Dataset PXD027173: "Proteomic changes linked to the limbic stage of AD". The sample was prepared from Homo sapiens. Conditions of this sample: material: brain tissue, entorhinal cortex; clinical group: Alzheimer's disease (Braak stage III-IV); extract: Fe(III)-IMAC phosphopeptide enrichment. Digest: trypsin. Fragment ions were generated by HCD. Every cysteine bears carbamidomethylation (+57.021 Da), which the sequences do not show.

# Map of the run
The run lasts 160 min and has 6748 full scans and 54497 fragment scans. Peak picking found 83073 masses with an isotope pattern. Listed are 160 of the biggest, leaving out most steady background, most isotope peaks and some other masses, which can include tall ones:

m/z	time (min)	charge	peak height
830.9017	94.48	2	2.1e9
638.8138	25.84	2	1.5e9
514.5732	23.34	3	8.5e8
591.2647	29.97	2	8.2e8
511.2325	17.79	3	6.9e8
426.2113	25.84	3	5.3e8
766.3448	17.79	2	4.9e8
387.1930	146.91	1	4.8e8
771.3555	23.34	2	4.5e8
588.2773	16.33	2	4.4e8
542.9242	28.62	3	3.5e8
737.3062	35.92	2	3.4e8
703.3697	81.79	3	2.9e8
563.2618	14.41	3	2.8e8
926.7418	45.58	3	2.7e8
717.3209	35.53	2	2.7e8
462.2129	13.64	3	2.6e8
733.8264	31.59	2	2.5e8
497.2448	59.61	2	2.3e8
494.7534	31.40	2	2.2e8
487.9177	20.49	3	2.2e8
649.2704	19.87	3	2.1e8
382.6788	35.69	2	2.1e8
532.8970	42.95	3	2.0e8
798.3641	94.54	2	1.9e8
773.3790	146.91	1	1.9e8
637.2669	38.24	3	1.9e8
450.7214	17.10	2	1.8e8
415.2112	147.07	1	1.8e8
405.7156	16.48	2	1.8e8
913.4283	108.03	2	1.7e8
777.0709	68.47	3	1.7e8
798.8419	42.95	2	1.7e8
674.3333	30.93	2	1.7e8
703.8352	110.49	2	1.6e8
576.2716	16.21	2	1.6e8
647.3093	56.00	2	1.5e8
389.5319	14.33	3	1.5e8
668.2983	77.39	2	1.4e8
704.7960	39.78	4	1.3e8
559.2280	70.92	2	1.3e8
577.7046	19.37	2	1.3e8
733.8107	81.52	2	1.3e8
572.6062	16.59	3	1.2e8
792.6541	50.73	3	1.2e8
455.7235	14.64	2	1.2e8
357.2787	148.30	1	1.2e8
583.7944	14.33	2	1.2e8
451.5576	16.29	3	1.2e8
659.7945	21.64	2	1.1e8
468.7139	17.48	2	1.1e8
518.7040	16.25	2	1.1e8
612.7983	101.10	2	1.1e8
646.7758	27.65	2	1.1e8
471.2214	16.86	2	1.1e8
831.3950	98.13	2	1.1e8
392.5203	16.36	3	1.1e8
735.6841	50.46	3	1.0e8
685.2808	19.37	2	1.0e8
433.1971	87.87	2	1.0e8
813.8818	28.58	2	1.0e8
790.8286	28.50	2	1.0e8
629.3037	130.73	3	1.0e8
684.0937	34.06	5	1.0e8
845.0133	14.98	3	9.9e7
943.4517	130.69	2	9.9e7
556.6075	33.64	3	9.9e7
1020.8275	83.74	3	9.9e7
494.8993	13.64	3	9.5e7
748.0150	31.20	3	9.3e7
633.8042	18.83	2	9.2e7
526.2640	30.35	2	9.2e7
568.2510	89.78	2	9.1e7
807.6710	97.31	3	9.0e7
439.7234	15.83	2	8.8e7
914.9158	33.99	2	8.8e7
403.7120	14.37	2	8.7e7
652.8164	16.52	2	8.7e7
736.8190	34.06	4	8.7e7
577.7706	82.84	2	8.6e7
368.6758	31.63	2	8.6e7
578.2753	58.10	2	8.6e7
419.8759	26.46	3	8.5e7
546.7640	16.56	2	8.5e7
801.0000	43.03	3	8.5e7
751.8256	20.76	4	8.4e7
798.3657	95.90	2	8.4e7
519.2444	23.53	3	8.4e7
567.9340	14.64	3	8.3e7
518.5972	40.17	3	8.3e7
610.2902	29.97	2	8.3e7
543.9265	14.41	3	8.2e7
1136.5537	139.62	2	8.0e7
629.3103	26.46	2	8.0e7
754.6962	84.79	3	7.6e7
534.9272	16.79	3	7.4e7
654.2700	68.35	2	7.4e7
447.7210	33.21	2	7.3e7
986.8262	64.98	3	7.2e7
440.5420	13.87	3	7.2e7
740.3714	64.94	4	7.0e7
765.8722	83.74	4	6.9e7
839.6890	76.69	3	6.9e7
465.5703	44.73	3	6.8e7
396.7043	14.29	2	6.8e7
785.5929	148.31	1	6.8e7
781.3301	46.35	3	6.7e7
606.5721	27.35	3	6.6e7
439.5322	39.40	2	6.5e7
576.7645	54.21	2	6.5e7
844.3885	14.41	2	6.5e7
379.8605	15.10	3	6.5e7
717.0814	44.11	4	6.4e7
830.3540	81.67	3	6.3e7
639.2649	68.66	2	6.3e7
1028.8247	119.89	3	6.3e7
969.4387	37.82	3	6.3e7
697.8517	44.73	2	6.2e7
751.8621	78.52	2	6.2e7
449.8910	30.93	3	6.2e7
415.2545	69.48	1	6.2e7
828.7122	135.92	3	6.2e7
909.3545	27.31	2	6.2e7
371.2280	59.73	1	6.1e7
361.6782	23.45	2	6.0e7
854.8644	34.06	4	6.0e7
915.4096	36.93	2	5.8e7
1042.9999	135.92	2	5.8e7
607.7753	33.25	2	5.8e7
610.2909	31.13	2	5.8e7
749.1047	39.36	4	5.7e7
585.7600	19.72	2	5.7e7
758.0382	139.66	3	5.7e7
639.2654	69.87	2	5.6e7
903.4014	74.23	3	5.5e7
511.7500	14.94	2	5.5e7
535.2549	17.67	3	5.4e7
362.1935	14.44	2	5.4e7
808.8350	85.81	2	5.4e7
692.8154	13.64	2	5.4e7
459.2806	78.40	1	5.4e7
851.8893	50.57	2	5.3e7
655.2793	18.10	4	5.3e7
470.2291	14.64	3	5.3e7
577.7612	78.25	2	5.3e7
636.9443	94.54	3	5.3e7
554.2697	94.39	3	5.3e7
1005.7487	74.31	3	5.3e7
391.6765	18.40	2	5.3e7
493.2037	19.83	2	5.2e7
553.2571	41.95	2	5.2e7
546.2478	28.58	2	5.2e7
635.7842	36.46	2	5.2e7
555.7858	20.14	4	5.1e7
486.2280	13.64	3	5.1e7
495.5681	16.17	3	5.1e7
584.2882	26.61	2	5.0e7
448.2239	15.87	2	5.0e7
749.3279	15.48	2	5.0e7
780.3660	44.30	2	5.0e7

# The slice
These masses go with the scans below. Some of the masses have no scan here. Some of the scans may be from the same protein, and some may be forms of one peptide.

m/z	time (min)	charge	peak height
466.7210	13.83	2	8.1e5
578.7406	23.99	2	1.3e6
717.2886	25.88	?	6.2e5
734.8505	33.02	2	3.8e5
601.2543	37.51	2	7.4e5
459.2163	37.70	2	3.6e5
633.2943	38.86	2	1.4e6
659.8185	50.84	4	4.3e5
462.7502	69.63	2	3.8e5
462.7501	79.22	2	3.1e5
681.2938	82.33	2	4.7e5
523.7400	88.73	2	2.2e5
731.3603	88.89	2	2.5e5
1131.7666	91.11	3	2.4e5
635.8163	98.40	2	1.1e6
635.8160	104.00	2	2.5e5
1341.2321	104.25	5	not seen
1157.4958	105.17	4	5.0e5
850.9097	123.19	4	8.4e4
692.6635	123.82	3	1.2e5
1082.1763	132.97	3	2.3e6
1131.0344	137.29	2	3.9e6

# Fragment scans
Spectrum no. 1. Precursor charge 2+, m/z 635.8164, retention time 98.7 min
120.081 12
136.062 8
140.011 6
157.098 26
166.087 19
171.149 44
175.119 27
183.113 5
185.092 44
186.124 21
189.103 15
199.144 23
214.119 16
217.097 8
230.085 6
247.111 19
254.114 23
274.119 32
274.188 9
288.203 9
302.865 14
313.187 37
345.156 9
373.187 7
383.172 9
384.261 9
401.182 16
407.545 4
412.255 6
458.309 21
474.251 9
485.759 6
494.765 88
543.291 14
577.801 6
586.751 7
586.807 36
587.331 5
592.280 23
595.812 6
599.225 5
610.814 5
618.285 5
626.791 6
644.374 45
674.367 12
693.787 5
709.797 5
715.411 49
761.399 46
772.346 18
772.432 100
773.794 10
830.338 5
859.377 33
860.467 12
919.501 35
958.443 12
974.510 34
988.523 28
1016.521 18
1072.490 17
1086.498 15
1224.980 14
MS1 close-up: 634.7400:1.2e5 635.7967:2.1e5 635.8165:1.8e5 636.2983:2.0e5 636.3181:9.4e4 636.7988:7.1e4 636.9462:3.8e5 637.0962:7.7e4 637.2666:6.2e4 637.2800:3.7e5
Possible peptides:
1. VVNVSSIMS(+79.97)VR (confidence 95%)
Source protein: Carbonyl reductase [NADPH] 1 (CBR1, P16152)
Ions assigned:
761.399,y7-H3PO4
171.149,a2
313.187,b3
974.510,y9-H3PO4
859.377,y7
175.119,y1
199.144,b2
772.346,y6
1072.490,y9
860.467,y8-H3PO4
674.367,y6-H3PO4
958.443,y8
384.261,a4
474.251,y4-H3PO4
274.188,y2
412.255,b4
587.331,y5-H3PO4

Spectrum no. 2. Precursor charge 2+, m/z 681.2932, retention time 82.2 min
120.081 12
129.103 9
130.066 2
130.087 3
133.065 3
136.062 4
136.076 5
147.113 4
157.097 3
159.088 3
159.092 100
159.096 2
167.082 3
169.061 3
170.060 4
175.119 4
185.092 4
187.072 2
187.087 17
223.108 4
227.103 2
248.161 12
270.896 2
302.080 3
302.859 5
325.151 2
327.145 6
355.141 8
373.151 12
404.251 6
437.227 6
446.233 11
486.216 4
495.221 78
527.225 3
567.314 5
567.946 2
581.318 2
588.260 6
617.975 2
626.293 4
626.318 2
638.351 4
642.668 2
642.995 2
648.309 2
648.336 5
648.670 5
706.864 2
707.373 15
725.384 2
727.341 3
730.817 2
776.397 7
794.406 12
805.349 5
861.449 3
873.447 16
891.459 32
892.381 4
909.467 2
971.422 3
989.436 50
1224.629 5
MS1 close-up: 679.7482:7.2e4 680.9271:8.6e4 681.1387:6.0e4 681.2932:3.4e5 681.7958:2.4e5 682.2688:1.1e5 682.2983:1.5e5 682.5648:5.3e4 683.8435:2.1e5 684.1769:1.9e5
Possible peptides:
1. EGWPSS(+79.97)AYGVTK (confidence 95%)
Source protein: Carbonyl reductase [NADPH] 1 (CBR1, P16152)
Ions assigned:
159.092,imm. W
495.221,y9 2+
989.436,y9
891.459,y9-H3PO4
707.373,y7-H3PO4
794.406,y8-H3PO4
373.151,b3
248.161,y2
446.233,y9-H3PO4 2+
129.103,y1-H2O
355.141,b3-H2O
404.251,y4
588.260,y10 2+
805.349,y7
567.314,y5
136.076,imm. Y
486.216,y9-H2O 2+
185.092,internal PS
147.113,y1
892.381,y8
638.351,y6
157.097,internal GV
971.422,y9-H2O
167.082,internal PS-H2O
130.087,y1-NH3
169.061,b2-H2O
187.072,b2

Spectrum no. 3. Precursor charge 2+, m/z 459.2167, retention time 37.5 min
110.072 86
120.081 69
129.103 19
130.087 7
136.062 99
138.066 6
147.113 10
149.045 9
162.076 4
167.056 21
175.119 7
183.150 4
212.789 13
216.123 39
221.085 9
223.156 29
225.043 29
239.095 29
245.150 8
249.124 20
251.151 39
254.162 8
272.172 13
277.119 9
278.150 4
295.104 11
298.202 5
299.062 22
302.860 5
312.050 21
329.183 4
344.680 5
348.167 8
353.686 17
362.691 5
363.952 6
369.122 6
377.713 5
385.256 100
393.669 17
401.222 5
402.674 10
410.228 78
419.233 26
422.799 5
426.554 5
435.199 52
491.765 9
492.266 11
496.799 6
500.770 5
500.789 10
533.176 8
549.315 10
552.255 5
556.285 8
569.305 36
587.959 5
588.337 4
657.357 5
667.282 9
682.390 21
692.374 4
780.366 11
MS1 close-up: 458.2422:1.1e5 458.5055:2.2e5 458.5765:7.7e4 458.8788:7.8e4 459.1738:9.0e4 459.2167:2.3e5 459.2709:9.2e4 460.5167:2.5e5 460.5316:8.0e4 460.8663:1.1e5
Possible peptides:
1. HLDS(+79.97)PRL (confidence 99%)
Source protein: Isoform 2 of Breast carcinoma-amplified sequence 1 (BCAS1, O75363-2)
Ions assigned:
385.256,y3
110.072,imm. H
410.228,parent-H3PO4 2+
435.199,b4-H3PO4
251.151,b2
569.305,y5-H3PO4
223.156,a2
682.390,y6-H3PO4
393.669,b6 2+
780.366,y6
667.282,y5
533.176,b4
254.162,internal PR
348.167,b3-H2O
552.255,y4
344.680,b6-H3PO4 2+

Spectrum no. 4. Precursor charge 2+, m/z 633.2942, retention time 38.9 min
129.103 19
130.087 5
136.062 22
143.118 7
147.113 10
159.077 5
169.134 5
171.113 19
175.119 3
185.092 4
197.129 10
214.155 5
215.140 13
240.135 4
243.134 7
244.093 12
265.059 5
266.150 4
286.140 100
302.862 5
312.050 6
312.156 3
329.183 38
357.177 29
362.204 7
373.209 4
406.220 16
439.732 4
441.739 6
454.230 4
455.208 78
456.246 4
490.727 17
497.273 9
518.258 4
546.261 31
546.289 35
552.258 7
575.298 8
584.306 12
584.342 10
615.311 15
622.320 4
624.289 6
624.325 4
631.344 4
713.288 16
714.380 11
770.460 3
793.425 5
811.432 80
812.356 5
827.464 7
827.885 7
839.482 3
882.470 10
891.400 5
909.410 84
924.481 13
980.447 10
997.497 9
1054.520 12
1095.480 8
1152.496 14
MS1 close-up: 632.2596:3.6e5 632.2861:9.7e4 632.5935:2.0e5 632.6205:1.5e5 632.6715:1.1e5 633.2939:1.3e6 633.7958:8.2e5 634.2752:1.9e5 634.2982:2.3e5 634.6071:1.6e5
Possible peptides:
1. LGDAPVS(+79.97)PSSQK (confidence 99%)
Source protein: Telomeric repeat-binding factor 2-interacting protein 1 (TERF2IP, Q9NYB0)
Ions assigned:
286.140,b3
909.410,y8
811.432,y8-H3PO4
455.208,y8 2+
329.183,a4
546.289,y5
357.177,b4
129.103,y1-H2O
171.113,b2
490.727,y9 2+
406.220,y8-H3PO4 2+
713.288,y6
615.311,y6-H3PO4
1152.496,y11
244.093,internal GDA
584.306,parent-H3PO4 2+
1054.520,y11-H3PO4
714.380,y7-H3PO4
147.113,y1
980.447,y9
197.129,internal PV
882.470,y9-H3PO4
997.497,y10-H3PO4
1095.480,y10
143.118,a2
362.204,y3
441.739,y9-H3PO4 2+
624.289,parent-H2O 2+
891.400,y8-H2O
169.134,internal PV-CO
812.356,y7
265.059,internal S(+79.97)P
130.087,y1-NH3
454.230,b5
185.092,internal PS
622.320,b7-H3PO4

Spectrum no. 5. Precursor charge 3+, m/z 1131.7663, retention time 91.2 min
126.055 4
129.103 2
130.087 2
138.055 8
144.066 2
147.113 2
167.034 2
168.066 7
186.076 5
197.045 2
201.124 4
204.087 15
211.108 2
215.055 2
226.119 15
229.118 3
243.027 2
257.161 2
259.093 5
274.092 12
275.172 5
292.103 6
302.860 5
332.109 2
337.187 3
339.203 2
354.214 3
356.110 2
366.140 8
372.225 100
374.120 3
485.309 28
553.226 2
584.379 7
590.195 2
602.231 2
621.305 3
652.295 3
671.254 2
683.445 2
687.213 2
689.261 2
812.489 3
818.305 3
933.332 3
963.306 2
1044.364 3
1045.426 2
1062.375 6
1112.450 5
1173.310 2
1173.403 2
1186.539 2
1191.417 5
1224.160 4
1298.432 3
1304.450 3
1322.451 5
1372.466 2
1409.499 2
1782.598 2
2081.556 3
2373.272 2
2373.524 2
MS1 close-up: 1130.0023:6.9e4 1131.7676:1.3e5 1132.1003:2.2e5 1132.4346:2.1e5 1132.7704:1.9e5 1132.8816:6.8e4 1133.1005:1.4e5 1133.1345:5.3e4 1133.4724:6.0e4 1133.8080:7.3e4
Possible peptides:
1. EVEEDSEDEEMSEDEEDDSS(+79.97)GEEVVIPQK (confidence 55%)
2. EVEEDSEDEEMSEDEEDDS(+79.97)SGEEVVIPQK (confidence 45%)
Too few site-determining ions to place the modification firmly.
Source protein: Nucleolin (NCL, P19338)
Ions assigned, assuming the first:
372.225,y3
485.309,y4
226.119,internal PQ
584.379,y5
1062.375,b9
1322.451,b11
1191.417,b10
275.172,y2
259.093,internal EE
201.124,a2
1304.450,b11-H2O
374.120,internal EED
933.332,b8
818.305,b7
354.214,y3-H2O
1044.364,b9-H2O
229.118,b2
812.489,y7
1782.598,b15
683.445,y6
1409.499,b12
1173.403,b10-H2O
211.108,b2-H2O
602.231,b5
356.110,internal EED-H2O
129.103,y1-H2O
130.087,y1-NH3
147.113,y1
257.161,y2-H2O
671.254,b6-H2O
332.109,internal EDS
689.261,b6
339.203,internal IPQ

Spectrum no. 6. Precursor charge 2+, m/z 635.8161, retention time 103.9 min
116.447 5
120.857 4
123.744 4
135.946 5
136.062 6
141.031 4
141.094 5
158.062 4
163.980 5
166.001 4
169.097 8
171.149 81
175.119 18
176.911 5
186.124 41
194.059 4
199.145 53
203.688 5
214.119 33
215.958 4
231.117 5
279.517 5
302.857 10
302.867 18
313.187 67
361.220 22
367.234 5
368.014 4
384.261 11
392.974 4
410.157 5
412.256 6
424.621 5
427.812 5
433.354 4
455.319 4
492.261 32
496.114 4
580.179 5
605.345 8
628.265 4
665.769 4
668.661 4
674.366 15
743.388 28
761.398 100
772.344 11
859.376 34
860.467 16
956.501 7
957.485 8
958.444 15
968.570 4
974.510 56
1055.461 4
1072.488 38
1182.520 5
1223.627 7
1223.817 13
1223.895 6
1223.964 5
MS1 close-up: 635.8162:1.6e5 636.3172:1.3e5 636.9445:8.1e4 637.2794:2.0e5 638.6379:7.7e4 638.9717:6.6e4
Same precursor as scan 1, but 5 min later. A modification may sit on another residue here, which would move the fragments between the two sites. Shared peaks include that scan's b2, b3, b4, y1, y6, y7, y8 and y9.
Possible peptides:
1. VVNVSS(+79.97)IMSVR (confidence 99%)
Source protein: Carbonyl reductase [NADPH] 1 (CBR1, P16152)
Ions assigned:
761.398,y7-H3PO4
171.149,a2
313.187,b3
974.510,y9-H3PO4
199.145,b2
186.124,internal VN-CO
1072.488,y9
859.376,y7
214.119,internal VN
492.261,y4
361.220,y3
175.119,y1
860.467,y8-H3PO4
958.444,y8
674.366,y6-H3PO4
772.344,y6
384.261,a4
605.345,y5
412.256,b4
1055.461,y9-NH3

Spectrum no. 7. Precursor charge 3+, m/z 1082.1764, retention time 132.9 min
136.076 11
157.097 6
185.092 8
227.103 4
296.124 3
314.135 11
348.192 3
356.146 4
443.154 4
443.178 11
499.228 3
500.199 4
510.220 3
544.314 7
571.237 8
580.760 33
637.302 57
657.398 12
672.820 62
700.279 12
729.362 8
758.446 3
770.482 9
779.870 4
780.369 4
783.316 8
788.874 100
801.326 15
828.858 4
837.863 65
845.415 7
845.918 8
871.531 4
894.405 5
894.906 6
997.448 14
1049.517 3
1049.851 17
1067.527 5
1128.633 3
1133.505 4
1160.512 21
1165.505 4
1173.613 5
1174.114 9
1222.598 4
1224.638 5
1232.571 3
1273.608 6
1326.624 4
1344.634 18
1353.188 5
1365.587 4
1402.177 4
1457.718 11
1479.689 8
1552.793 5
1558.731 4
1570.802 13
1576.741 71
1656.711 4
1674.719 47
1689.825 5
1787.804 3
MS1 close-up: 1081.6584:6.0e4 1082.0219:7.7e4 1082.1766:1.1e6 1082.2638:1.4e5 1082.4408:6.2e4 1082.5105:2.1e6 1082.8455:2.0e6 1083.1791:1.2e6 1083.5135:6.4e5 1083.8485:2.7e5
Possible peptides:
1. PSEEGAETPVYLALLPPDAEGPHGQFVS(+79.97)EK (confidence 70%)
2. SPEEGAETPVYLALLPPDAEGPHGQFVS(+79.97)EK (confidence 5%)
These differ by one swap of neighbours.
Ions assigned, assuming the first:
788.874,y15-H3PO4 2+
1576.741,y15-H3PO4
837.863,y15 2+
1674.719,y15
1160.512,b11
1344.634,b13
801.326,b8
997.448,b10
1570.802,b15
657.398,internal PVYLAL
700.279,b7
1457.718,b14
136.076,imm. Y
443.178,b4
314.135,b3
1174.114,y22-H3PO4 2+ iso1
571.237,b6
845.918,y16-H3PO4 2+ iso1
185.092,b2
783.316,b8-H2O
1479.689,y14-H3PO4
845.415,y16-H3PO4 2+
544.314,internal PVYLA
157.097,a2
894.906,y16 2+ iso1
1273.608,b12
1552.793,b15-H2O
1689.825,y16-H3PO4
1173.613,y22-H3PO4 2+
1067.527,y10-H3PO4
894.405,y16 2+
500.199,b5
1222.598,y22 2+
1656.711,y15-H2O
443.154,y3
1365.587,y12
1165.505,y10
828.858,y15-H2O 2+
1326.624,b13-H2O
1049.517,parent-H3PO4 3+
510.220,internal PPDAE
1787.804,y16
296.124,b3-H2O
348.192,internal YLA

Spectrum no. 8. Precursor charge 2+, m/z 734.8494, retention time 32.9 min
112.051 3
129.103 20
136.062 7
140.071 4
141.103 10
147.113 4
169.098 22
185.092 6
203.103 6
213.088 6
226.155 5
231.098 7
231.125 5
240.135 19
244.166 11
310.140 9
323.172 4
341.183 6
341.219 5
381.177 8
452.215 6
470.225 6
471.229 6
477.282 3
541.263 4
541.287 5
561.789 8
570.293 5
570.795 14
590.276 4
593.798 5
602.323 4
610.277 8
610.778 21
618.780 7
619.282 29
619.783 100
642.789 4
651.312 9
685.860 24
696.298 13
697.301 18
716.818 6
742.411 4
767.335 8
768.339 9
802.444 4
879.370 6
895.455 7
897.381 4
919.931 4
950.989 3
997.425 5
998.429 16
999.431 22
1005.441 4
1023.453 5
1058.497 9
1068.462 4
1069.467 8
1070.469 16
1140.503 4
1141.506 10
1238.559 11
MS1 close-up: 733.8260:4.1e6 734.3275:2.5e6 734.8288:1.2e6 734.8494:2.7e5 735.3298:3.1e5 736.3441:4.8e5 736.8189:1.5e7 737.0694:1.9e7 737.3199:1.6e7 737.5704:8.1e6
Possible peptides:
1. ALKSCS(+79.97)PELQQK (confidence 45%)
2. ALKS(+79.97)CSPELQQK (confidence 25%)
Too few site-determining ions to place the modification firmly.
Source protein: Carbonyl reductase [NADPH] 1 (CBR1, P16152), if the peptide is right
Ions assigned, assuming the first:
685.860,parent-H3PO4 2+
129.103,y1-H2O
1058.497,y9-H3PO4
593.798,y10-H3PO4 2+
147.113,y1
642.789,y10 2+
742.411,y6

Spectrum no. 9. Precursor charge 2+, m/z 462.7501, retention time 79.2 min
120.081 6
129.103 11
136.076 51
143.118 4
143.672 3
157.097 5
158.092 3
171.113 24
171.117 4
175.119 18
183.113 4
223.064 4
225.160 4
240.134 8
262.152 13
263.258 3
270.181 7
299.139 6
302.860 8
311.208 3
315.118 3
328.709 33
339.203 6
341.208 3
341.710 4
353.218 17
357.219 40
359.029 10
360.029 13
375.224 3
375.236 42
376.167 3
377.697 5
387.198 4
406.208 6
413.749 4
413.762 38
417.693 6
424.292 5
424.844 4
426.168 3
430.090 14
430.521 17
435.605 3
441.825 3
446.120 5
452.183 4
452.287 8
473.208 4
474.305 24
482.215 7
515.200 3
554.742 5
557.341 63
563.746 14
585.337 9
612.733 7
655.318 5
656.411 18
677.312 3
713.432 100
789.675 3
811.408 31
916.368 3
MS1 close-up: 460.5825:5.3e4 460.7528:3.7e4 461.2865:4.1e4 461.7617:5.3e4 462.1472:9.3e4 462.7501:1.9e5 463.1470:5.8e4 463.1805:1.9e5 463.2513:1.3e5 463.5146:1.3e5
Possible peptides:
1. IGVT(+79.97)VLSR (confidence 85%)
2. LGVT(+79.97)VLSR (confidence 10%)
Leucine and isoleucine cannot be told apart here.
Source protein: Carbonyl reductase [NADPH] 1 (CBR1, P16152) (or a close relative)
Ions assigned, assuming the first:
713.432,y7-H3PO4
557.341,y5-H3PO4
375.236,y3
413.762,parent-H3PO4 2+
328.709,y6-H3PO4 2+
811.408,y7
474.305,y4
171.113,b2
175.119,y1
656.411,y6-H3PO4
353.218,b4-H3PO4
262.152,y2
129.103,internal GV-CO
452.287,b5-H3PO4
270.181,b3
406.208,y7 2+
377.697,y6 2+
655.318,y5
157.097,internal GV
143.118,a2
158.092,y1-NH3

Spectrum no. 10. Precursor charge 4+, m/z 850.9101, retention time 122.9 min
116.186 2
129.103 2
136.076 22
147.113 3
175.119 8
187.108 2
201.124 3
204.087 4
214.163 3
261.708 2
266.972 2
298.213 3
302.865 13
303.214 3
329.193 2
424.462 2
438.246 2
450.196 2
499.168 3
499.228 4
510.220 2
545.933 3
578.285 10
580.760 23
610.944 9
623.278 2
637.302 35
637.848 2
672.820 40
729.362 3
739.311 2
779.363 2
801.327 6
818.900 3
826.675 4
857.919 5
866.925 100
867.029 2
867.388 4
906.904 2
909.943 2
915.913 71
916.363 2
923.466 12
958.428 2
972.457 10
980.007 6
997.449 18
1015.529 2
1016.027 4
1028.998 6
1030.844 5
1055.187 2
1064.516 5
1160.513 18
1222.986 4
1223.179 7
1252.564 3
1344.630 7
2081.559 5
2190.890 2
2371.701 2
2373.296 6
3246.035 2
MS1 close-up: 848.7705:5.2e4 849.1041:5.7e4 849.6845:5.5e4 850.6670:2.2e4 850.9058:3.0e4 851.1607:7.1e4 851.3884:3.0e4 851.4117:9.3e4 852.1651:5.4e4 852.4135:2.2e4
Possible peptides:
1. SPEEGAETPVYLALLPPDAEGPHGQFVS(+79.97)EKR (confidence 85%)
Source protein: Carbonyl reductase [NADPH] 1 (CBR1, P16152)
Ions assigned:
866.925,y16-H3PO4 2+
915.913,y16 2+
136.076,imm. Y
1160.513,b11
997.449,b10
923.466,y17-H3PO4 2+
972.457,y17 2+
610.944,y16 3+
175.119,y1
1344.630,b13
980.007,y18-H3PO4 2+
1028.998,y18 2+
801.327,b8
1064.516,y19 2+
867.388,y15 2+
1016.027,y19-H3PO4 2+ iso1
303.214,y2
298.213,internal LAL
906.904,y16-H2O 2+
1015.529,y19-H3PO4 2+
510.220,internal PPDAE

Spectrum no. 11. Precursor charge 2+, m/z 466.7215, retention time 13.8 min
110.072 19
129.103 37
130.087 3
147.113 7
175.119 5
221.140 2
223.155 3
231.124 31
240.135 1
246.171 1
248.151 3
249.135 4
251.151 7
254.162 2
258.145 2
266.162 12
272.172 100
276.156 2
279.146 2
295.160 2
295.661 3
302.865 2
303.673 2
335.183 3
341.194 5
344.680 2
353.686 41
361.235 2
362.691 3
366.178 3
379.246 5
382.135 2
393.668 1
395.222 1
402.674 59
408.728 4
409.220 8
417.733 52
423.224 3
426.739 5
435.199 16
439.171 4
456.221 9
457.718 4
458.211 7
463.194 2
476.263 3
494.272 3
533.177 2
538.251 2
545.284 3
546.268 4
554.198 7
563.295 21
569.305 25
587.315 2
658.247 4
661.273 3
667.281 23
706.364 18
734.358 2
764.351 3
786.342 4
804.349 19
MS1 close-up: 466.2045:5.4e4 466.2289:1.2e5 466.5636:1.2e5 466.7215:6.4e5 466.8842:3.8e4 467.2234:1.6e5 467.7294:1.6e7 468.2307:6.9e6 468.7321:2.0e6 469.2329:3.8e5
Possible peptides:
1. KHLDS(+79.97)PR (confidence 99%)
Source protein: Isoform 2 of Breast carcinoma-amplified sequence 1 (BCAS1, O75363-2)
Ions assigned:
272.172,y2
402.674,y6 2+
417.733,parent-H3PO4 2+
353.686,y6-H3PO4 2+
569.305,y5-H3PO4
667.281,y5
563.295,b5-H3PO4
804.349,y6
110.072,imm. H
706.364,y6-H3PO4
266.162,b2
456.221,y4-H3PO4
458.211,parent-NH3 2+
251.151,internal HL
554.198,y4
175.119,y1
341.194,y3-H3PO4
379.246,b3
249.135,b2-NH3
457.718,parent-H2O 2+
439.171,y3
494.272,b4
248.151,b2-H2O
661.273,b5
476.263,b4-H2O
223.155,internal HL-CO
366.178,internal HLD
533.177,internal HLDS(+79.97)
361.235,b3-H2O
254.162,y2-H2O
393.668,y6-H2O 2+

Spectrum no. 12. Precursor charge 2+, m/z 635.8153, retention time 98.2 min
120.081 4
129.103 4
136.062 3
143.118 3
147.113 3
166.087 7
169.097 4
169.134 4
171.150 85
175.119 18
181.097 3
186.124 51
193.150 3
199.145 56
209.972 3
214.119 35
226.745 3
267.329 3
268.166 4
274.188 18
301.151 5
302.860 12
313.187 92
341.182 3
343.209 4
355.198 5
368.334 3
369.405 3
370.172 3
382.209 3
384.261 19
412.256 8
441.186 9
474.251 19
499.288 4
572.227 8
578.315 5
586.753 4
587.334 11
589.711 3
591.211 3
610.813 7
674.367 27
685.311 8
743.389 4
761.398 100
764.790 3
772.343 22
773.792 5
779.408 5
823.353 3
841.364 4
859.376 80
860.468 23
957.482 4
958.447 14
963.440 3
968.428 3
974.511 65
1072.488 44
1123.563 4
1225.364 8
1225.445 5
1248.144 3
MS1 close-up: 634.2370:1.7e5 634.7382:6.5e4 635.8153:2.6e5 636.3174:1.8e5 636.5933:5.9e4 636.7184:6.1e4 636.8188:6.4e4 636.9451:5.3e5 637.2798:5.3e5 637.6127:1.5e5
The same precursor as scan 6, but 6 min earlier. A modification may sit on another residue here, which would move the fragments between the two sites. Shared peaks include scan 6's b2, b3, b4, y1, y6, y7, y8 and y9.
Possible peptides:
1. VVNVSSIMS(+79.97)VR (confidence 99%)
Source protein: Carbonyl reductase [NADPH] 1 (CBR1, P16152)
Ions assigned:
761.398,y7-H3PO4
313.187,b3
171.150,a2
859.376,y7
974.511,y9-H3PO4
199.145,b2
186.124,internal VN-CO
1072.488,y9
214.119,internal VN
674.367,y6-H3PO4
860.468,y8-H3PO4
772.343,y6
474.251,y4-H3PO4
384.261,a4
274.188,y2
175.119,y1
958.447,y8
587.334,y5-H3PO4
441.186,y3
412.256,b4
685.311,y5
572.227,y4
301.151,internal NVS
499.288,b5
841.364,y7-H2O
343.209,y3-H3PO4

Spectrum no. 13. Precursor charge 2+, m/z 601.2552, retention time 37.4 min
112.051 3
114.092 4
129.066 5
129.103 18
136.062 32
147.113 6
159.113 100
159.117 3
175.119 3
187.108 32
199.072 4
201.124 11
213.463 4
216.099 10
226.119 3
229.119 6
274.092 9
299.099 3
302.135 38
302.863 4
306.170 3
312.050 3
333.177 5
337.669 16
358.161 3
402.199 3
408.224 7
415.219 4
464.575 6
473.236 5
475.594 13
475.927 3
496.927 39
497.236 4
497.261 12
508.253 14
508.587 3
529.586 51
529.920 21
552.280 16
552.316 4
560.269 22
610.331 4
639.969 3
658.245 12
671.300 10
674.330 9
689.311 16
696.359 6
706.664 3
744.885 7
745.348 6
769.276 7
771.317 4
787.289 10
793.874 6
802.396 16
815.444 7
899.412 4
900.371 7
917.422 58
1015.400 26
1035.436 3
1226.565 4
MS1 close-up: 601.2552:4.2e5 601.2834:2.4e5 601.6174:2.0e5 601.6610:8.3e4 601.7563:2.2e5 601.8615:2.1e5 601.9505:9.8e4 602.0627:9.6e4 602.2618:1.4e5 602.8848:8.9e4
Possible peptides: no reliable match

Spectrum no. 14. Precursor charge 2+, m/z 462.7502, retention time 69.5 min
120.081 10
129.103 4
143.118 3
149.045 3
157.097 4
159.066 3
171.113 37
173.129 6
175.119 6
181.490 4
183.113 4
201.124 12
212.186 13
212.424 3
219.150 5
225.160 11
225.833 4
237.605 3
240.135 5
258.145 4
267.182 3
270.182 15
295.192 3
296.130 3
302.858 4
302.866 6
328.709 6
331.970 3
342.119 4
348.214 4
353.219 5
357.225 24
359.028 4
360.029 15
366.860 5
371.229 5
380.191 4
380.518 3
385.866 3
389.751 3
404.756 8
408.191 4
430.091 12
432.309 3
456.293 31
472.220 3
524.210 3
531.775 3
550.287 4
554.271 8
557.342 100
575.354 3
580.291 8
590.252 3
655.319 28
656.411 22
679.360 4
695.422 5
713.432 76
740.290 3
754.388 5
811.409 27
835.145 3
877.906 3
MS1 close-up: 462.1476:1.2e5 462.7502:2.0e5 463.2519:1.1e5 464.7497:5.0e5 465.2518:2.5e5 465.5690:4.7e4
Same precursor as scan 9, but 10 min earlier. A modification may sit on another residue here, which would move the fragments between the two sites. Shared peaks include that scan's b2, b3, y1, y5 and y7.
Possible peptides:
1. IGVTVLS(+79.97)R (confidence 85%)
2. LGVTVLS(+79.97)R (confidence 10%)
Leucine and isoleucine cannot be told apart here.
Source protein: Carbonyl reductase [NADPH] 1 (CBR1, P16152) (or a close relative)
Ions assigned, assuming the first:
557.342,y5-H3PO4
713.432,y7-H3PO4
171.113,b2
456.293,y4-H3PO4
655.319,y5
811.409,y7
357.225,y3-H3PO4
656.411,y6-H3PO4
270.182,b3
201.124,internal VT
554.271,y4
173.129,internal VT-CO
175.119,y1
328.709,y6-H3PO4 2+
240.135,internal GVT-H2O
371.229,b4
353.219,b4-H2O
754.388,y6
157.097,internal GV
129.103,internal GV-CO
183.113,internal VT-H2O
258.145,internal GVT
342.119,y2
143.118,a2

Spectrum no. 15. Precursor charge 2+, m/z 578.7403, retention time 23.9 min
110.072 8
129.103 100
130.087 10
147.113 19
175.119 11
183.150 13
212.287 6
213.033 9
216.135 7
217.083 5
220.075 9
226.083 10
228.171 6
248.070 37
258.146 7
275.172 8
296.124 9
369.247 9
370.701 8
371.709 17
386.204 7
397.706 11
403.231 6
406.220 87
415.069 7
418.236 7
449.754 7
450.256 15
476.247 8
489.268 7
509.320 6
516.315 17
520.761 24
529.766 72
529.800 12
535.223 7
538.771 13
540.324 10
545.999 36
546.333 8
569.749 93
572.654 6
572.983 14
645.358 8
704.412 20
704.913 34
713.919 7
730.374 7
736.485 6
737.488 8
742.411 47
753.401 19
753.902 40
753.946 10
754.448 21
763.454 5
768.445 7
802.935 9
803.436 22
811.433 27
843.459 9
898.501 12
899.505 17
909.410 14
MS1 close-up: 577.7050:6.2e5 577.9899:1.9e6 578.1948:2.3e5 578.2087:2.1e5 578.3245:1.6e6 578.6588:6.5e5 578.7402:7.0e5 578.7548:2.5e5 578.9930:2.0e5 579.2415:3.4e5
Possible peptides:
1. SCS(+79.97)PELQQK (confidence 99%)
Source protein: Carbonyl reductase [NADPH] 1 (CBR1, P16152)
Ions assigned:
129.103,y1-H2O
406.220,y7-H3PO4 2+
742.411,y6
248.070,b2
811.433,y7-H3PO4
147.113,y1
371.709,y6 2+
516.315,y4
909.410,y7
130.087,y1-NH3
220.075,a2
275.172,y2
645.358,y5
415.069,b3
258.146,y2-NH3
535.223,y8 2+
386.204,y3-NH3
403.231,y3

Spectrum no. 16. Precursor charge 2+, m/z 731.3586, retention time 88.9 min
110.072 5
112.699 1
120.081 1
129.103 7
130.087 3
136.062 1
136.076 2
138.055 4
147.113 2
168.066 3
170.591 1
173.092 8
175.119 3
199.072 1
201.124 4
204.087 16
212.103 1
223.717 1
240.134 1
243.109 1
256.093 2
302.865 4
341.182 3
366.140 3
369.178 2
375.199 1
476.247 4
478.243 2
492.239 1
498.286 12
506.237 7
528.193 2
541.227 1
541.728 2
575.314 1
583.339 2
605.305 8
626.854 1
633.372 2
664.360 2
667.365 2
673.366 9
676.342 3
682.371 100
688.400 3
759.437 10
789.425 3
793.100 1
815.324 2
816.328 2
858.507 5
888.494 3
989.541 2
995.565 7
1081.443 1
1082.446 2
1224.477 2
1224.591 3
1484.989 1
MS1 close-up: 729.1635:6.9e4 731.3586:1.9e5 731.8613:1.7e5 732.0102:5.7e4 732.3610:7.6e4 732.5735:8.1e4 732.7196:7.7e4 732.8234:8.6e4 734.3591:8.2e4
Possible peptides:
1. (+42.01)-S(+79.97)SGIHVALVTGGNK (confidence 90%)
2. (+42.01)-SS(+79.97)GIHVALVTGGNK (confidence 5%)
Too few site-determining ions to place the modification firmly.
Source protein: Carbonyl reductase [NADPH] 1 (CBR1, P16152)
Ions assigned, assuming the first:
682.371,parent-H3PO4 2+
498.286,y10 2+
759.437,y8
605.305,b6-H3PO4
129.103,y1-H2O
506.237,b5-H3PO4
995.565,y10
858.507,y9
110.072,imm. H
201.124,internal VT
476.247,y5
789.425,b8-H3PO4
888.494,b9-H3PO4
688.400,y7
676.342,b7-H3PO4
130.087,y1-NH3
147.113,y1
256.093,b3-H3PO4
989.541,b10-H3PO4
369.178,b4-H3PO4
583.339,y12 2+
626.854,y13 2+
375.199,y4
575.314,y6
199.072,b2-H3PO4

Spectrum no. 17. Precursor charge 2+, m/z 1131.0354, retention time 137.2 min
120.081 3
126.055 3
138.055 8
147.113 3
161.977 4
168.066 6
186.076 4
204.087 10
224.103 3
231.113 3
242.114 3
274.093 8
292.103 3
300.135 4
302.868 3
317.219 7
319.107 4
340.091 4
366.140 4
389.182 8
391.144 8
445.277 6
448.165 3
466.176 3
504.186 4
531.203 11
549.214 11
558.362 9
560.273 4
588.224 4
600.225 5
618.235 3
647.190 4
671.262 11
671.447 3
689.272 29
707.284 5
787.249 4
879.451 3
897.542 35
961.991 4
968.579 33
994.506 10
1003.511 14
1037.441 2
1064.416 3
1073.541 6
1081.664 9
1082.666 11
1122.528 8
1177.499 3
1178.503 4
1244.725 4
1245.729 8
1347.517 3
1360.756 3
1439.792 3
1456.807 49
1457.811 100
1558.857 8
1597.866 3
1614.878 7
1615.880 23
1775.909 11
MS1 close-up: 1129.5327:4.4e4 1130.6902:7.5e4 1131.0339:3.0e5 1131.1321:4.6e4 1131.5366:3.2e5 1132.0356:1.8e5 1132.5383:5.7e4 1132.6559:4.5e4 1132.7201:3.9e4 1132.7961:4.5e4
Possible peptides:
1. AST(+79.97)FCGTPDYIAPEILQGLK (confidence 50%)
2. AS(+79.97)TFCGTPDYIAPEILQGLK (confidence 50%)
Too few site-determining ions to place the modification firmly.
Source protein: Protein kinase C delta type (PRKCD, Q05655)
Ions assigned, assuming the first:
1456.807,y13
897.542,y8
968.579,y9
1082.666,y10 iso1
549.214,b5-H3PO4
1081.664,y10
558.362,y5
389.182,b4-H3PO4
1122.528,parent-NH3 2+
317.219,y3
1614.878,y15
445.277,y4
707.284,b7-H3PO4
787.249,b7-H2O
340.091,b3
1244.725,y11
560.273,internal PDYIA
647.190,b5
319.107,internal CGT
671.447,y6
242.114,b3-H3PO4
120.081,imm. F
1439.792,y13-NH3
147.113,y1
879.451,y16-NH3 2+
466.176,internal FCGT

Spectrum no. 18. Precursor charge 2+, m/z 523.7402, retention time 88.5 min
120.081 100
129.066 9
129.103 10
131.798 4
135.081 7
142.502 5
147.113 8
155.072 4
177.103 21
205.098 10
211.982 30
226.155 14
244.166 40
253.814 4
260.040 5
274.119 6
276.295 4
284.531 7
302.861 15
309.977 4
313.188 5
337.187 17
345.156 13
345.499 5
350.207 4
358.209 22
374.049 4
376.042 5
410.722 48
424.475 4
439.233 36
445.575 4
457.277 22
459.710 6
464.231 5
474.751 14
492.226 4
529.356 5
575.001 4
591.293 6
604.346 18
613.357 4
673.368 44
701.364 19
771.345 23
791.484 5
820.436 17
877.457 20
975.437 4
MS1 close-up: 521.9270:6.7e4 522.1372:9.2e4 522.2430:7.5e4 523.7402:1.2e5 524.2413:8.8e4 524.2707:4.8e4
Possible peptides:
1. AGFS(+79.97)FVNPK (confidence 99%)
Source protein: Protein kinase C delta type (PRKCD, Q05655)
Ions assigned:
120.081,imm. F
410.722,y7-H3PO4 2+
673.368,y6-H3PO4
244.166,y2
439.233,y8-H3PO4 2+
771.345,y6
358.209,y3
457.277,y4
177.103,internal GF-CO
877.457,y8-H3PO4
604.346,y5
820.436,y7-H3PO4
337.187,y6-H3PO4 2+
226.155,y2-H2O
474.751,parent-H3PO4 2+
345.156,b4-H3PO4
129.103,y1-H2O
205.098,internal GF
129.066,b2
147.113,y1
459.710,y7 2+
591.293,b6-H3PO4
975.437,y8
492.226,b5-H3PO4

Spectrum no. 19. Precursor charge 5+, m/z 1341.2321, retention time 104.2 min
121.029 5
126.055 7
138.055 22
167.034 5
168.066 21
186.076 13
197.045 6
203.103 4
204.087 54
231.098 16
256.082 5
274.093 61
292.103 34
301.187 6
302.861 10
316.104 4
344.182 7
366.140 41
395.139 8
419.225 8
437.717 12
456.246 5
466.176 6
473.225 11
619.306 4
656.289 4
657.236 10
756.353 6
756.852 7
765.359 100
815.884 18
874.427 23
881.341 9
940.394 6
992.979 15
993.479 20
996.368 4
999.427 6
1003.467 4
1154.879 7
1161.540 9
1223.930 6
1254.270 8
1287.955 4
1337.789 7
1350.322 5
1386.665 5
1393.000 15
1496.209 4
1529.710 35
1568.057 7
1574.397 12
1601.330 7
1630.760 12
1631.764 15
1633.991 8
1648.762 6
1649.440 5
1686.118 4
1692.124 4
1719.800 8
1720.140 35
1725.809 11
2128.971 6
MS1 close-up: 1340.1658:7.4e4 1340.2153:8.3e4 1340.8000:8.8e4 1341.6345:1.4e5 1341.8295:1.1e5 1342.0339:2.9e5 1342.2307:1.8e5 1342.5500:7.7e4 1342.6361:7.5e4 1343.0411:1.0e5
Possible peptides: no confident match

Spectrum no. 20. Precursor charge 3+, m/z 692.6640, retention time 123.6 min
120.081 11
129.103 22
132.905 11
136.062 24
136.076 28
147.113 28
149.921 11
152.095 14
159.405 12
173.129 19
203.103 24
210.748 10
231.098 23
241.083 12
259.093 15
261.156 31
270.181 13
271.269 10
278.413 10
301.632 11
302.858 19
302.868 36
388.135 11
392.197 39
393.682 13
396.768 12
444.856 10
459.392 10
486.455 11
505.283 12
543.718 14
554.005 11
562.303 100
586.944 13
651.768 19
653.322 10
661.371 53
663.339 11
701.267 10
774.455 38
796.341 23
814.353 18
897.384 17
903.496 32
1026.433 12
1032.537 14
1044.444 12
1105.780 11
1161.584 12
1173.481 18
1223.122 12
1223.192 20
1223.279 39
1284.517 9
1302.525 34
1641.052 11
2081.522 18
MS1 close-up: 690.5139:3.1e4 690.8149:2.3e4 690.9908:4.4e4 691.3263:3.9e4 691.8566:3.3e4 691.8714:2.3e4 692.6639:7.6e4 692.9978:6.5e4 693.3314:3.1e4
Possible peptides:
1. FRS(+79.97)ETITEEELVGLMNK (confidence 90%)
2. FRSET(+79.97)ITEEELVGLMNK (confidence 10%)
Too few site-determining ions to place the modification firmly.
Source protein: Carbonyl reductase [NADPH] 1 (CBR1, P16152)
Ions assigned, assuming the first:
562.303,y5
661.371,y6
392.197,y3
774.455,y7
1302.525,b10
903.496,y8
261.156,y2
147.113,y1
203.103,internal ET-CO
796.341,b6-H2O
231.098,internal ET
129.103,y1-H2O
651.768,b10 2+
1173.481,b9
814.353,b6
897.384,b7-H2O
259.093,internal EE
1032.537,y9
270.181,internal LVG
1026.433,b8-H2O
1161.584,y10
241.083,internal EE-H2O
505.283,y4
1044.444,b8
388.135,internal EEE
120.081,imm. F
701.267,b5
1284.517,b10-H2O

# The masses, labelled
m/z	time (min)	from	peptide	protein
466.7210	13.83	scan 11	KHLDS(+79.97)PR	BCAS1
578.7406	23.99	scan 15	SCS(+79.97)PELQQK	CBR1
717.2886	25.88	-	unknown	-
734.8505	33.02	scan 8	ALKSCS(+79.97)PELQQK (only a guess)	CBR1, if the peptide is right
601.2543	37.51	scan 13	unknown	-
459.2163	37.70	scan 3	HLDS(+79.97)PRL	BCAS1
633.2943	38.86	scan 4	LGDAPVS(+79.97)PSSQK	TERF2IP
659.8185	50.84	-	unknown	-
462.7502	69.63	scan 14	IGVTVLS(+79.97)R	CBR1 (or a close relative)
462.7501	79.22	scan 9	IGVT(+79.97)VLSR	CBR1 (or a close relative)
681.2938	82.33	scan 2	EGWPSS(+79.97)AYGVTK	CBR1
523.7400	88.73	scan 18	AGFS(+79.97)FVNPK	PRKCD
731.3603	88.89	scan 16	(+42.01)-S(+79.97)SGIHVALVTGGNK (site uncertain)	CBR1
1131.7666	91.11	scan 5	EVEEDSEDEEMSEDEEDDSS(+79.97)GEEVVIPQK (site uncertain)	NCL
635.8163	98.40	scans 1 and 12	VVNVSSIMS(+79.97)VR	CBR1
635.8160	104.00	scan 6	VVNVSS(+79.97)IMSVR	CBR1
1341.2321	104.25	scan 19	unknown	-
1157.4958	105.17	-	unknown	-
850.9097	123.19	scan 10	SPEEGAETPVYLALLPPDAEGPHGQFVS(+79.97)EKR	CBR1
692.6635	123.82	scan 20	FRS(+79.97)ETITEEELVGLMNK (site uncertain)	CBR1
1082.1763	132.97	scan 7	PSEEGAETPVYLALLPPDAEGPHGQFVS(+79.97)EK (uncertain)	-
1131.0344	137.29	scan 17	AST(+79.97)FCGTPDYIAPEILQGLK (site uncertain)	PRKCD

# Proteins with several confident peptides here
- Scans 1, 2, 6, 9, 10, 12, 14, 15, 16 and 20: 7 peptides of Carbonyl reductase [NADPH] 1 (CBR1, P16152). These scans cover residues 2-15, 135-145, 149-174, 187-206 and 243-273 of its 277 residues. 1 of the peptides could also come from a close relative. Scan 8 may belong here too.
- Scans 3 and 11: 2 peptides of Isoform 2 of Breast carcinoma-amplified sequence 1 (BCAS1, O75363-2). These scans cover residues 336-343 of its 614 residues.
- Scans 17 and 18: 2 peptides of Protein kinase C delta type (PRKCD, Q05655). These scans cover residues 505-524 and 661-669 of its 676 residues.